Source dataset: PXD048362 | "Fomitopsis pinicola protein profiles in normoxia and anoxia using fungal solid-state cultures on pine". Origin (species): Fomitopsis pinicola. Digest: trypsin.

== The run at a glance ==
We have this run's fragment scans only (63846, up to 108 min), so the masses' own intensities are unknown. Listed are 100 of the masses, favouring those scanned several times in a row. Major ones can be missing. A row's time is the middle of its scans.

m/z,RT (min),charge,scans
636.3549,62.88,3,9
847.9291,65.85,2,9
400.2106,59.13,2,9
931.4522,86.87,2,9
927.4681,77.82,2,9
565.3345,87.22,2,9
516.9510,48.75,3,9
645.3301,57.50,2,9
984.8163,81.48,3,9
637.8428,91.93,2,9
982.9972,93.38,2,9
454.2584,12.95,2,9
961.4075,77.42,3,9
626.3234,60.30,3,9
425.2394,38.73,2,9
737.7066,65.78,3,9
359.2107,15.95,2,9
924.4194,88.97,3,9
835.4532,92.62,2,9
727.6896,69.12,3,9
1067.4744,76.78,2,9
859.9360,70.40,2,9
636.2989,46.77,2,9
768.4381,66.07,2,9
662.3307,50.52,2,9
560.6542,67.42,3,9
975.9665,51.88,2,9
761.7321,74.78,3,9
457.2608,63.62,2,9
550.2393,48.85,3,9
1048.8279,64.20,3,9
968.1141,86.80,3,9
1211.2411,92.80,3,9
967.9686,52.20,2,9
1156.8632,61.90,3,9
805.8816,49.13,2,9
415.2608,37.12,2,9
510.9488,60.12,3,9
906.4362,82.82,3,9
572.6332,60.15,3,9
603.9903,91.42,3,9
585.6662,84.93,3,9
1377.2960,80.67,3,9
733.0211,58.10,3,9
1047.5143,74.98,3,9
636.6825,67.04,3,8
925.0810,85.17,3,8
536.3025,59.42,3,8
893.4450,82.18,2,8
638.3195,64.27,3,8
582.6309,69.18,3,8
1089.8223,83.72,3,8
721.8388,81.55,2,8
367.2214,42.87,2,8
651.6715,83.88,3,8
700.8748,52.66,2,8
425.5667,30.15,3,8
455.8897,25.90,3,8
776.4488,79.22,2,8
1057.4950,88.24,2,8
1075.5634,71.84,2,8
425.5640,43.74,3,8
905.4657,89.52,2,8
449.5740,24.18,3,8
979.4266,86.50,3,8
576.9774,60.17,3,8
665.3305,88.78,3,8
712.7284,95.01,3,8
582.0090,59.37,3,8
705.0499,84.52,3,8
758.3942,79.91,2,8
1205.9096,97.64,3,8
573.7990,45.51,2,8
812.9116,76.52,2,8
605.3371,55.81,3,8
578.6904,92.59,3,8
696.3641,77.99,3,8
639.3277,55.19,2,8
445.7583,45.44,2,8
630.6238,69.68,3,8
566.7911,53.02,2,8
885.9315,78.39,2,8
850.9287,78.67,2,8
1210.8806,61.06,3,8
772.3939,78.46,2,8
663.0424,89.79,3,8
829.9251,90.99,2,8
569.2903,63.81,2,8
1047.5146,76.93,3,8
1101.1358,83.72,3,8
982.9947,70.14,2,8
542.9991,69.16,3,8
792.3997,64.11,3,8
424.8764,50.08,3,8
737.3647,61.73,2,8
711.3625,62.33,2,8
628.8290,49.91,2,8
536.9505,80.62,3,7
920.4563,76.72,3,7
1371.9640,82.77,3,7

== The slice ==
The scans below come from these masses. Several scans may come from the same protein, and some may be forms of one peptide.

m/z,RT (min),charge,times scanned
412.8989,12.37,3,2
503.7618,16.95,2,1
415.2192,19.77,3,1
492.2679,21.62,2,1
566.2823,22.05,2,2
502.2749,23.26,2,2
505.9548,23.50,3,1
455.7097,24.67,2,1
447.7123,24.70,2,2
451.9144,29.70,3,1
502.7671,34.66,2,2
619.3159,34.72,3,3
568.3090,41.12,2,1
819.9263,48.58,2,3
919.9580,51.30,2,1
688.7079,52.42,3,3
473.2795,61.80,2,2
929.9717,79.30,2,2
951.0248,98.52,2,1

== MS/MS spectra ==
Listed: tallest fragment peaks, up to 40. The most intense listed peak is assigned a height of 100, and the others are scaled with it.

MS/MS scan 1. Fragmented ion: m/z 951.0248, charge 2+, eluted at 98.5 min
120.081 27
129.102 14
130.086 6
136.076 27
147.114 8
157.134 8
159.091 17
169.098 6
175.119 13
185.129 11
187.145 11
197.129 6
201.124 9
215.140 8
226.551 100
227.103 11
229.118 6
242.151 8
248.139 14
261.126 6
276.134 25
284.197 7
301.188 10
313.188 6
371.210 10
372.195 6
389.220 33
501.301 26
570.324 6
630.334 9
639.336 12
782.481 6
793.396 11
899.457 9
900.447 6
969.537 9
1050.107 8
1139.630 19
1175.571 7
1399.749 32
Ranked matches:
1) QFLLPYPEALLDPASVK: probable, 90%
Protein: 2,4-dienoyl-CoA reductase [(3E)-enoyl-CoA-producing] (FOMPIDRAFT_161638, S8DT14, Fomitopsis schrenkii)
Ions assigned: 389.220 -> b3, 1399.749 -> y13, 120.081 -> immonium F, 136.076 -> immonium Y, 501.301 -> y5, 276.134 -> b2, 1139.630 -> y11, 129.102 -> y1-18, 248.139 -> a2, 639.336 -> int PEALLD, 185.129 -> int AL, 227.103 -> int PE, 371.210 -> b3-18, 201.124 -> int LD-28, 157.134 -> int AL-28, 147.114 -> y1, 169.098 -> int PA, 130.086 -> y1-17, 229.118 -> int LD, 372.195 -> b3-17, 261.126 -> int PY, 570.324 -> y11^2+

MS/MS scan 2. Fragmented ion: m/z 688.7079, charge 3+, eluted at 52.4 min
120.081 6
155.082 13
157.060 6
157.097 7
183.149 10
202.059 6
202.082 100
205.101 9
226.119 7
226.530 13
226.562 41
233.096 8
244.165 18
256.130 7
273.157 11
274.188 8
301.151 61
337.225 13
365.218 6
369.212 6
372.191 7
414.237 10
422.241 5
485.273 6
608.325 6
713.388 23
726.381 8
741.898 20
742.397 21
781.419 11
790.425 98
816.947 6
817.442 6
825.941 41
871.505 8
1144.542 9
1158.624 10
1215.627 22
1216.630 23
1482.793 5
Ranked matches:
1) SNVIAPGPIGGTEGVDRLSPK: secure, 99%
Protein: 2,4-dienoyl-CoA reductase [(3E)-enoyl-CoA-producing] (FOMPIDRAFT_161638, S8DT14, Fomitopsis schrenkii)
Ions assigned: 202.082 -> b2, 790.425 -> y16^2+, 301.151 -> b3, 825.941 -> y17^2+, 713.388 -> y14^2+, 1216.630 -> y12 isotope, 1215.627 -> y12, 742.397 -> y15^2+ isotope, 741.898 -> y15^2+, 244.165 -> y2, 155.082 -> int PG, 781.419 -> y16-18^2+, 273.157 -> a3, 414.237 -> b4, 871.505 -> y8, 226.119 -> int APG, 157.097 -> y3-18^2+, 485.273 -> b5, 365.218 -> int PGPI, 817.442 -> y17-18^2+ isotope, 608.325 -> y12^2+, 816.947 -> y17-18^2+, 1482.793 -> y15, 422.241 -> int PGPIG

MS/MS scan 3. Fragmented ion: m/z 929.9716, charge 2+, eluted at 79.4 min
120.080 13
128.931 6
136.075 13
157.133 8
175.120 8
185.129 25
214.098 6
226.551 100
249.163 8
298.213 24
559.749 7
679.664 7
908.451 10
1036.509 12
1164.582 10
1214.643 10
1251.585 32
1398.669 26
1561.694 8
Ranked matches:
1) AILYFSQQETGGEFLR: secure, 99%
Protein: Uncharacterized protein (FOMPIDRAFT_1063307, S8EX32, Fomitopsis schrenkii)
Ions assigned: 1398.669 -> y12, 185.129 -> b2, 298.213 -> b3, 136.075 -> immonium Y, 120.080 -> immonium F, 1036.509 -> y9, 908.451 -> y8, 175.120 -> y1, 157.133 -> a2

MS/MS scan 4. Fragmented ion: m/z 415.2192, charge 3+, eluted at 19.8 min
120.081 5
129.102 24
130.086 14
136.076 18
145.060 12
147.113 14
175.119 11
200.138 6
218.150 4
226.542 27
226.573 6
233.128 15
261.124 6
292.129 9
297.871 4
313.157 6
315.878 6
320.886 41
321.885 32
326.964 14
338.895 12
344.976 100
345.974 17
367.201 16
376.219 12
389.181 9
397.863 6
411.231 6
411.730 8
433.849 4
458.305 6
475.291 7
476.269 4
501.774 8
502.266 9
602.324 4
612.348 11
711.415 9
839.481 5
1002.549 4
Ranked matches:
1) GSPYQVHVSAAK: secure, 99%
Protein: 2,4-dienoyl-CoA reductase [(3E)-enoyl-CoA-producing] (FOMPIDRAFT_161638, S8DT14, Fomitopsis schrenkii)
Ions assigned: 129.102 -> y1-18, 136.076 -> immonium Y, 367.201 -> y10^3+, 130.086 -> y1-17, 147.113 -> y1, 376.219 -> y4, 145.060 -> b2, 612.348 -> y6, 711.415 -> y7, 389.181 -> int PYQ, 501.774 -> y9^2+, 411.730 -> y8-17^2+, 475.291 -> y5, 411.231 -> y8-18^2+, 200.138 -> y2-18, 839.481 -> y8, 218.150 -> y2, 1002.549 -> y9

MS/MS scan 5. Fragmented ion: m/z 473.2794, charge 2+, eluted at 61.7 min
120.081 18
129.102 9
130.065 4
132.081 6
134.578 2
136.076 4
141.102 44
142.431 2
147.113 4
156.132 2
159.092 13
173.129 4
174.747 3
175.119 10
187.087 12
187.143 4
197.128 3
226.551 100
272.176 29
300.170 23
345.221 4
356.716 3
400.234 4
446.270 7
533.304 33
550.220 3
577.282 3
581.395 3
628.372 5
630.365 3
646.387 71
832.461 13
Ranked matches:
1) LWLSTGLR: secure, 99%
Protein: Uncharacterized protein (FOMPIDRAFT_1063307, S8EX32, Fomitopsis schrenkii)
Ions assigned: 646.387 -> y6, 533.304 -> y5, 272.176 -> a2, 300.170 -> b2, 159.092 -> immonium W, 832.461 -> y7, 175.119 -> y1, 446.270 -> y4, 628.372 -> y6-18, 345.221 -> y3

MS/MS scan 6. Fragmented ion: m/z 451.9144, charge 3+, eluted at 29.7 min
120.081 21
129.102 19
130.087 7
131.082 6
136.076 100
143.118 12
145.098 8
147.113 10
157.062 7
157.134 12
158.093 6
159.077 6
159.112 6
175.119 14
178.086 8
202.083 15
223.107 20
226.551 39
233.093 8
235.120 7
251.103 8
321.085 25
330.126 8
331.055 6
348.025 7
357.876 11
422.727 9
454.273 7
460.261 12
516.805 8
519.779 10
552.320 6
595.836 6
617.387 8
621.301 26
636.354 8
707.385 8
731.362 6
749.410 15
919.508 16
Ranked matches:
1) YSALGLSHALGHK: secure, 99%
Protein: Uncharacterized protein (FOMPIDRAFT_1063307, S8EX32, Fomitopsis schrenkii)
Ions assigned: 136.076 -> immonium Y, 223.107 -> a2, 129.102 -> y1-18, 919.508 -> y9, 749.410 -> y7, 460.261 -> y9^2+, 147.113 -> y1, 516.805 -> y10^2+, 233.093 -> b2-18, 251.103 -> b2, 130.087 -> y1-17, 454.273 -> y4, 595.836 -> y12^2+, 131.082 -> int SA-28, 552.320 -> y11^2+, 159.077 -> int SA

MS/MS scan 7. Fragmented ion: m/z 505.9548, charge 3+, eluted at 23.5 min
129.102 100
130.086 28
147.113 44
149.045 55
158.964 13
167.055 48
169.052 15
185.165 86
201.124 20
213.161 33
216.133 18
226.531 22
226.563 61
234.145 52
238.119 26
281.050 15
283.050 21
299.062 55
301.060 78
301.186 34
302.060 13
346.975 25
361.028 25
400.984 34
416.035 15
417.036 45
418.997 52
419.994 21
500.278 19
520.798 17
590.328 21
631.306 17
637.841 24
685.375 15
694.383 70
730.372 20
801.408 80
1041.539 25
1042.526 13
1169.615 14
Ranked matches:
1) KLDRLNASAAELSK: probable, 90%
Protein: 2,4-dienoyl-CoA reductase [(3E)-enoyl-CoA-producing] (FOMPIDRAFT_161638, S8DT14, Fomitopsis schrenkii)
Ions assigned: 129.102 -> y1-18, 694.383 -> y13^2+, 234.145 -> y2, 147.113 -> y1, 130.086 -> y1-17, 637.841 -> y12^2+, 500.278 -> precursor-17^3+, 216.133 -> y2-18, 520.798 -> b10^2+, 685.375 -> b13^2+

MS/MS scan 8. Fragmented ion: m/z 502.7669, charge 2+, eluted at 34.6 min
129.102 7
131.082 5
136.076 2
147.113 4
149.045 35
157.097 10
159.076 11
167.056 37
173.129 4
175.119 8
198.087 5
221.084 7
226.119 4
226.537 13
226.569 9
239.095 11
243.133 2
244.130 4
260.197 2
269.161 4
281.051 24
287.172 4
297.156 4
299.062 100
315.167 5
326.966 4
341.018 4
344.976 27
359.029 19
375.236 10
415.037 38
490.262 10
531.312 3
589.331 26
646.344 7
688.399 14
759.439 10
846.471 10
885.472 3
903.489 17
Ranked matches:
1) TGSLDGDVLK: probable, 90%
Protein: Uncharacterized protein (FOMPIDRAFT_1063307, S8EX32, Fomitopsis schrenkii)
Ions assigned: 903.489 -> y9, 159.076 -> b2, 846.471 -> y8, 759.439 -> y7, 129.102 -> y1-18, 646.344 -> y6, 131.082 -> a2, 315.167 -> y6-17^2+, 147.113 -> y1, 531.312 -> y5, 885.472 -> y9-18, 260.197 -> y2
Likely also present: VGSAVVDSLR, 2+, precursor 501.78. Ions: 157.097 -> b2, 175.119 -> y1, 244.130 -> b3, 375.236 -> y3, 490.262 -> y4, 589.331 -> y5, 688.399 -> y6

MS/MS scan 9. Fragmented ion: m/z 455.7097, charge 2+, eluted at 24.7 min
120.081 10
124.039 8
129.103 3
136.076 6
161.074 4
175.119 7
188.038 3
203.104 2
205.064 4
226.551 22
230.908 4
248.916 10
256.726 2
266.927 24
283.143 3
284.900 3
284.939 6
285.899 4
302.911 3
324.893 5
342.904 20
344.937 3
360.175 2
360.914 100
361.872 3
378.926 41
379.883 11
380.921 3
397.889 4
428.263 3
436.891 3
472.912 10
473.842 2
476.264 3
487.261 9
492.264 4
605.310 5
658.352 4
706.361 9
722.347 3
Ranked matches:
1) GM(+15.99)TEAVMR: probable, 90%
Protein: 2,4-dienoyl-CoA reductase [(3E)-enoyl-CoA-producing] (FOMPIDRAFT_161638, S8DT14, Fomitopsis schrenkii)
Ions assigned: 706.361 -> y6, 175.119 -> y1, 605.310 -> y5, 205.064 -> b2, 476.264 -> y4

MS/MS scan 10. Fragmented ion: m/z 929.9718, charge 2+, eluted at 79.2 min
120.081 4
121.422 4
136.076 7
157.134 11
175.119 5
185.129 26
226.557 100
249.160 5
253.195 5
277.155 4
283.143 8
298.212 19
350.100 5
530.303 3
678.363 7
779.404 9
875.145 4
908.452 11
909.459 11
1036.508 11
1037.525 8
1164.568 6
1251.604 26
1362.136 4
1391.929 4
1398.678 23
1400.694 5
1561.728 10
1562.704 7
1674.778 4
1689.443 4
Same precursor as scan 3 and at about the same time. The peaks in common include scan 3's b2, b3, y1, y8, y9 and y12.
Ranked matches:
1) AILYFSQQETGGEFLR: secure, 99%
Protein: Uncharacterized protein (FOMPIDRAFT_1063307, S8EX32, Fomitopsis schrenkii)
Ions assigned: 1251.604 -> y11, 185.129 -> b2, 1398.678 -> y12, 298.212 -> b3, 1036.508 -> y9, 909.459 -> y8 isotope, 908.452 -> y8, 157.134 -> a2, 1561.728 -> y13, 779.404 -> y7, 136.076 -> immonium Y, 678.363 -> y6, 1164.568 -> y10, 175.119 -> y1, 249.160 -> int LY-28, 277.155 -> int LY, 120.081 -> immonium F

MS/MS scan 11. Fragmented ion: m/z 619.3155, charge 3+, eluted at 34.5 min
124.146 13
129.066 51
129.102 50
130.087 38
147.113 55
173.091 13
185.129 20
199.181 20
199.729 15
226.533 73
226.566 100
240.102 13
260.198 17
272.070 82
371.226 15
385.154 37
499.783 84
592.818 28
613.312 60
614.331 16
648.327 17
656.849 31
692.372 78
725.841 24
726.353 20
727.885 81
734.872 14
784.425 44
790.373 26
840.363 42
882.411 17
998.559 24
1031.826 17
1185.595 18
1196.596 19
Ranked matches:
1) QC(+57.02)LAAQADVREPEQLK: secure, 99%
Protein: 2,4-dienoyl-CoA reductase [(3E)-enoyl-CoA-producing] (FOMPIDRAFT_161638, S8DT14, Fomitopsis schrenkii)
Ions assigned: 499.783 -> y8^2+, 272.070 -> b2-17, 727.885 -> y13^2+, 692.372 -> y12^2+, 613.312 -> precursor-18^3+, 147.113 -> y1, 129.102 -> y1-18, 784.425 -> y14^2+, 840.363 -> b8-18, 130.087 -> y1-17, 385.154 -> b3-17, 656.849 -> y11^2+, 592.818 -> y10^2+, 790.373 -> b14-17^2+, 998.559 -> y8, 725.841 -> b13-18^2+, 185.129 -> int LA, 260.198 -> y2, 648.327 -> y11-17^2+, 371.226 -> y3-17

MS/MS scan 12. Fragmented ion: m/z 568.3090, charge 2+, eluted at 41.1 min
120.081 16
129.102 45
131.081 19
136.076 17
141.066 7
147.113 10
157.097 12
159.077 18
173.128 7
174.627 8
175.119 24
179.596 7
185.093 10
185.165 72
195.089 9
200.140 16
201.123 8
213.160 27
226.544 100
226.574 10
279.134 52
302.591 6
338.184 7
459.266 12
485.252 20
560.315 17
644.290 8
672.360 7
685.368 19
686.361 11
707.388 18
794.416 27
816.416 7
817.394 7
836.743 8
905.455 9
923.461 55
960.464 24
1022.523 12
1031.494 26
Ranked matches:
1) LVESFTAVNR: secure, 99%
Protein: Protein kinase domain-containing protein (FOMPIDRAFT_1151318, S8DRZ7, Fomitopsis schrenkii)
Ions assigned: 185.165 -> a2, 923.461 -> y8, 794.416 -> y7, 213.160 -> b2, 175.119 -> y1, 707.388 -> y6, 560.315 -> y5, 120.081 -> immonium F, 1022.523 -> y9, 459.266 -> y4, 905.455 -> y8-18
Likely also present: ASGTNDKAGSMSIFYR, 3+, precursor 568.94. Ions: 159.077 -> b2, 338.184 -> y2, 485.252 -> y3, 685.368 -> y5, 960.464 -> y8, 1031.494 -> y9

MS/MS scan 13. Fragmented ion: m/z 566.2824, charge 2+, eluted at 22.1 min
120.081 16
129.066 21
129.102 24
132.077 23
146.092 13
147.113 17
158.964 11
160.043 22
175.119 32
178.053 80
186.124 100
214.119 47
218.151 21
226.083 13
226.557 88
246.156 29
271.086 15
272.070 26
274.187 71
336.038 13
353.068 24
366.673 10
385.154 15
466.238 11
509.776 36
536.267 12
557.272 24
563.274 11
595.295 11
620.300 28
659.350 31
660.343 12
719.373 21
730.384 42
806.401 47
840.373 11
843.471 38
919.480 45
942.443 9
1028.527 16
Ranked matches:
1) QC(+57.02)LAAQADVR: secure, 99%
Protein: 2,4-dienoyl-CoA reductase [(3E)-enoyl-CoA-producing] (FOMPIDRAFT_161638, S8DT14, Fomitopsis schrenkii)
Ions assigned: 274.187 -> y2, 730.384 -> y7, 843.471 -> y8, 175.119 -> y1, 659.350 -> y6, 272.070 -> b2-17, 271.086 -> b2-18, 385.154 -> b3-17, 840.373 -> b8-18

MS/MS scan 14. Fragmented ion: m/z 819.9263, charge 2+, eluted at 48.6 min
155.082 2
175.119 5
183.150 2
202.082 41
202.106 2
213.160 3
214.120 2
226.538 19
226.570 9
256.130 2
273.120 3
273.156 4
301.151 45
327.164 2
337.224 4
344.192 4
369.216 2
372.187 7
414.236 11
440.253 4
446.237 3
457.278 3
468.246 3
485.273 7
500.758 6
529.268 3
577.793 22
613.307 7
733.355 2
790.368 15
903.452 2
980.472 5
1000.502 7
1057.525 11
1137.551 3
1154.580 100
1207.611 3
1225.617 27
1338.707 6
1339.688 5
Against scan 2, this peptide measures about 425.26 Da lighter. Recurring here: that scan's b2, b3, b4 and b5. Moved by the same mass, divided by the ion's charge: scan 2's y8 to 446.237 (y4 here), y12 to 790.368 (y8 here), y14^2+ to 500.758 (y10^2+ here), y15 to 1057.525 (y11 here), y15^2+ to 529.268 (y11^2+ here).
Ranked matches:
1) SNVIAPGPIGGTEGVDR: secure, 99%
Protein: 2,4-dienoyl-CoA reductase [(3E)-enoyl-CoA-producing] (FOMPIDRAFT_161638, S8DT14, Fomitopsis schrenkii)
Ions assigned: 1154.580 -> y12, 301.151 -> b3, 202.082 -> b2, 1225.617 -> y13, 577.793 -> y12^2+, 790.368 -> y8, 1057.525 -> y11, 414.236 -> b4, 485.273 -> b5, 372.187 -> y3-17, 613.307 -> y13^2+, 1000.502 -> y10, 500.758 -> y10^2+, 1338.707 -> y14, 175.119 -> y1, 273.156 -> a3, 446.237 -> y4, 273.120 -> y2-17, 529.268 -> y11^2+, 213.160 -> int VI, 1137.551 -> y12-17, 468.246 -> b5-17, 457.278 -> a5, 1207.611 -> y13-18, 733.355 -> y7, 903.452 -> y9, 214.120 -> int NV, 155.082 -> int PG

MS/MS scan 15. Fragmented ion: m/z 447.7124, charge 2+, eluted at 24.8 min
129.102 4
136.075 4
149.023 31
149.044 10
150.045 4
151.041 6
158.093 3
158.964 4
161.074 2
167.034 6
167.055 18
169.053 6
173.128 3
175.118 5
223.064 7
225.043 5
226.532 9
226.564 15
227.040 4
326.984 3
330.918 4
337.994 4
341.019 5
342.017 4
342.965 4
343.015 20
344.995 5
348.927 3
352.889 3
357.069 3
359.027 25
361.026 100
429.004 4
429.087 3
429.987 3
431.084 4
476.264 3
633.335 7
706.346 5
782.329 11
Compared with scan 9, the neutral mass is about 15.99 Da lighter. The peaks in common include scan 9's y1, y4 and y6.
Ranked matches:
1) GMTEAVMR: probable, 90%
Protein: 2,4-dienoyl-CoA reductase [(3E)-enoyl-CoA-producing] (FOMPIDRAFT_161638, S8DT14, Fomitopsis schrenkii)
Ions assigned: 706.346 -> y6, 175.118 -> y1, 158.093 -> y1-17, 476.264 -> y4, 161.074 -> a2

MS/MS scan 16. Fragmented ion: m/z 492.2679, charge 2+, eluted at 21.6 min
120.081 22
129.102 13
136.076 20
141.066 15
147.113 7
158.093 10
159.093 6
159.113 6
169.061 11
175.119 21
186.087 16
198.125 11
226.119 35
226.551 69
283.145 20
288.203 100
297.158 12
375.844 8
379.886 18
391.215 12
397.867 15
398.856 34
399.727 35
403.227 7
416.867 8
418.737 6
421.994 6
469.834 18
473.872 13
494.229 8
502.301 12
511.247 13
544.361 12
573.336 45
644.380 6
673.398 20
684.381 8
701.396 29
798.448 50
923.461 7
Ranked matches:
1) ANPQAVDIR: secure, 99%
Protein: Uncharacterized protein (FOMPIDRAFT_1063307, S8EX32, Fomitopsis schrenkii)
Ions assigned: 288.203 -> y2, 798.448 -> y7, 573.336 -> y5, 226.119 -> int PQ, 399.727 -> y7^2+, 701.396 -> y6, 175.119 -> y1, 186.087 -> b2, 502.301 -> y4, 391.215 -> y7-17^2+, 297.158 -> int PQA, 169.061 -> b2-17, 198.125 -> int PQ-28, 158.093 -> a2, 403.227 -> y3

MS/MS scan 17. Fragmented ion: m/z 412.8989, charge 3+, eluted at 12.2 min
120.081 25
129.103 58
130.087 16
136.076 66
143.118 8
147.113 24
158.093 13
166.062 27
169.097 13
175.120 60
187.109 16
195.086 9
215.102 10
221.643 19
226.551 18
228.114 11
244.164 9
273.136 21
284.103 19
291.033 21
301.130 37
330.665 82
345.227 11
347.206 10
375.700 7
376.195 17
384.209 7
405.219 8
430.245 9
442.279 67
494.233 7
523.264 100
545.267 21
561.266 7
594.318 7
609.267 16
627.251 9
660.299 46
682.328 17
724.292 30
Ranked matches:
1) GKSHASNIPLGR: probable, 90%
Protein: 2,4-dienoyl-CoA reductase [(3E)-enoyl-CoA-producing] (FOMPIDRAFT_161638, S8DT14, Fomitopsis schrenkii)
Ions assigned: 442.279 -> y4, 175.120 -> y1, 221.643 -> y4^2+, 682.328 -> b7, 169.097 -> b2-17, 158.093 -> y1-17, 345.227 -> y3

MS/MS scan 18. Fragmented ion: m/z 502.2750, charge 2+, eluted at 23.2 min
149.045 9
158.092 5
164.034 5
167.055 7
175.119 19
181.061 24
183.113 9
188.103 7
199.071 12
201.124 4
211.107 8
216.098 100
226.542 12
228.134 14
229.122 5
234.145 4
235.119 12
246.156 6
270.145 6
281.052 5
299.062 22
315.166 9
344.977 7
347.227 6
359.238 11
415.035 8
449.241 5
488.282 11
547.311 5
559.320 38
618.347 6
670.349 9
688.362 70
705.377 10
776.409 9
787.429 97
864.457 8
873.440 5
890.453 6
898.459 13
Ranked matches:
1) LNASAAELSK: secure, 99%
Protein: 2,4-dienoyl-CoA reductase [(3E)-enoyl-CoA-producing] (FOMPIDRAFT_161638, S8DT14, Fomitopsis schrenkii)
Ions assigned: 688.362 -> y7-17, 228.134 -> b2, 705.377 -> y7, 776.409 -> y8, 211.107 -> b2-17, 890.453 -> y9, 618.347 -> y6, 347.227 -> y3, 873.440 -> y9-17, 547.311 -> y5, 234.145 -> y2
Likely also present: SQVEAELAR, 2+, precursor 501.76. Ions: 175.119 -> y1, 216.098 -> b2, 246.156 -> y2, 315.166 -> b3, 359.238 -> y3, 488.282 -> y4, 559.320 -> y5, 787.429 -> y7

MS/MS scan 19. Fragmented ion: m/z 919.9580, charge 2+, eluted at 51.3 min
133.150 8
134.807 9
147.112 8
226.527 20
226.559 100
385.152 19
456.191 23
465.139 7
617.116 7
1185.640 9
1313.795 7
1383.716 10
Ranked matches:
1) (-17.03)-QC(+57.02)LAAQADVREPEQLK: uncertain, 60%
2) anything else: uncertain, 40%
Protein: 2,4-dienoyl-CoA reductase [(3E)-enoyl-CoA-producing] (FOMPIDRAFT_161638, S8DT14, Fomitopsis schrenkii), if the peptide is right
Ions assigned: 456.191 -> b4, 385.152 -> b3, 1383.716 -> y12, 147.112 -> y1

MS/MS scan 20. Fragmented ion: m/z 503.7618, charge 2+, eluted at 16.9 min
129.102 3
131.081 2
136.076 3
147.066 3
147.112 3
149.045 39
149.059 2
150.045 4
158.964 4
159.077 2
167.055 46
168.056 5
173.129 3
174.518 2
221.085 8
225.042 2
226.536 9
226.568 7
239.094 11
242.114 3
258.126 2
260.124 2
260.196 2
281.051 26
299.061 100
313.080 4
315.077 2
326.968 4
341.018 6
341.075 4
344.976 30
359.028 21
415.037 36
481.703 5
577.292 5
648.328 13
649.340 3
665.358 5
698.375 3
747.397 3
Ranked matches:
1) SATVASVESR: probable, 90%
Protein: Protein kinase domain-containing protein (FOMPIDRAFT_1151318, S8DRZ7, Fomitopsis schrenkii)
Ions assigned: 648.328 -> y6, 577.292 -> y5, 747.397 -> y7, 242.114 -> b3-18, 260.124 -> b3, 131.081 -> a2, 159.077 -> b2

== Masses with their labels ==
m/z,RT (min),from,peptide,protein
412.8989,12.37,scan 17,GKSHASNIPLGR,"2,4-dienoyl-CoA reductase [(3E)-enoyl-CoA-producing] (S8DT14)"
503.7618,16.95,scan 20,SATVASVESR,Protein kinase domain-containing protein (S8DRZ7)
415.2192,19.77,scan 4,GSPYQVHVSAAK,"2,4-dienoyl-CoA reductase [(3E)-enoyl-CoA-producing] (S8DT14)"
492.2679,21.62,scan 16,ANPQAVDIR,Uncharacterized protein (S8EX32)
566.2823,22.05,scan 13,QC(+57.02)LAAQADVR,"2,4-dienoyl-CoA reductase [(3E)-enoyl-CoA-producing] (S8DT14)"
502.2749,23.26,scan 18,LNASAAELSK,"2,4-dienoyl-CoA reductase [(3E)-enoyl-CoA-producing] (S8DT14)"
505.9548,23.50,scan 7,KLDRLNASAAELSK,"2,4-dienoyl-CoA reductase [(3E)-enoyl-CoA-producing] (S8DT14)"
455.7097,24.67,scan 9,GM(+15.99)TEAVMR,"2,4-dienoyl-CoA reductase [(3E)-enoyl-CoA-producing] (S8DT14)"
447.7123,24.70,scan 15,GMTEAVMR,"2,4-dienoyl-CoA reductase [(3E)-enoyl-CoA-producing] (S8DT14)"
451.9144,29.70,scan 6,YSALGLSHALGHK,Uncharacterized protein (S8EX32)
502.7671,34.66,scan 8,TGSLDGDVLK,Uncharacterized protein (S8EX32)
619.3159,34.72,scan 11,QC(+57.02)LAAQADVREPEQLK,"2,4-dienoyl-CoA reductase [(3E)-enoyl-CoA-producing] (S8DT14)"
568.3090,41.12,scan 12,LVESFTAVNR,Protein kinase domain-containing protein (S8DRZ7)
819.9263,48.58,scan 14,SNVIAPGPIGGTEGVDR,"2,4-dienoyl-CoA reductase [(3E)-enoyl-CoA-producing] (S8DT14)"
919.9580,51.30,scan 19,(-17.03)-QC(+57.02)LAAQADVREPEQLK (uncertain),"2,4-dienoyl-CoA reductase [(3E)-enoyl-CoA-producing] (S8DT14), if the peptide is right"
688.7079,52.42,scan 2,SNVIAPGPIGGTEGVDRLSPK,"2,4-dienoyl-CoA reductase [(3E)-enoyl-CoA-producing] (S8DT14)"
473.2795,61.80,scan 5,LWLSTGLR,Uncharacterized protein (S8EX32)
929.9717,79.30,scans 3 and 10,AILYFSQQETGGEFLR,Uncharacterized protein (S8EX32)
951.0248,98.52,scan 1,QFLLPYPEALLDPASVK,"2,4-dienoyl-CoA reductase [(3E)-enoyl-CoA-producing] (S8DT14)"

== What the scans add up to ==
- Scans 1, 2, 4, 7, 9, 11, 13, 14, 15, 17 and 18: 10 peptides of 2,4-dienoyl-CoA reductase [(3E)-enoyl-CoA-producing] (FOMPIDRAFT_161638, S8DT14, Fomitopsis schrenkii). These scans cover residues 39-46, 57-70, 75-90, 166-177, 198-230 and 268-284 of its 291 residues. Scan 19 may belong here too.
- Scans 3, 5, 6, 8, 10 and 16: 5 peptides of Uncharacterized protein (FOMPIDRAFT_1063307, S8EX32, Fomitopsis schrenkii). These scans cover residues 123-138, 191-198, 236-244, 263-275 and 323-332 of its 387 residues.
- Scans 12 and 20: 2 peptides of Protein kinase domain-containing protein (FOMPIDRAFT_1151318, S8DRZ7, Fomitopsis schrenkii). These scans cover residues 118-127 and 348-357 of its 1059 residues.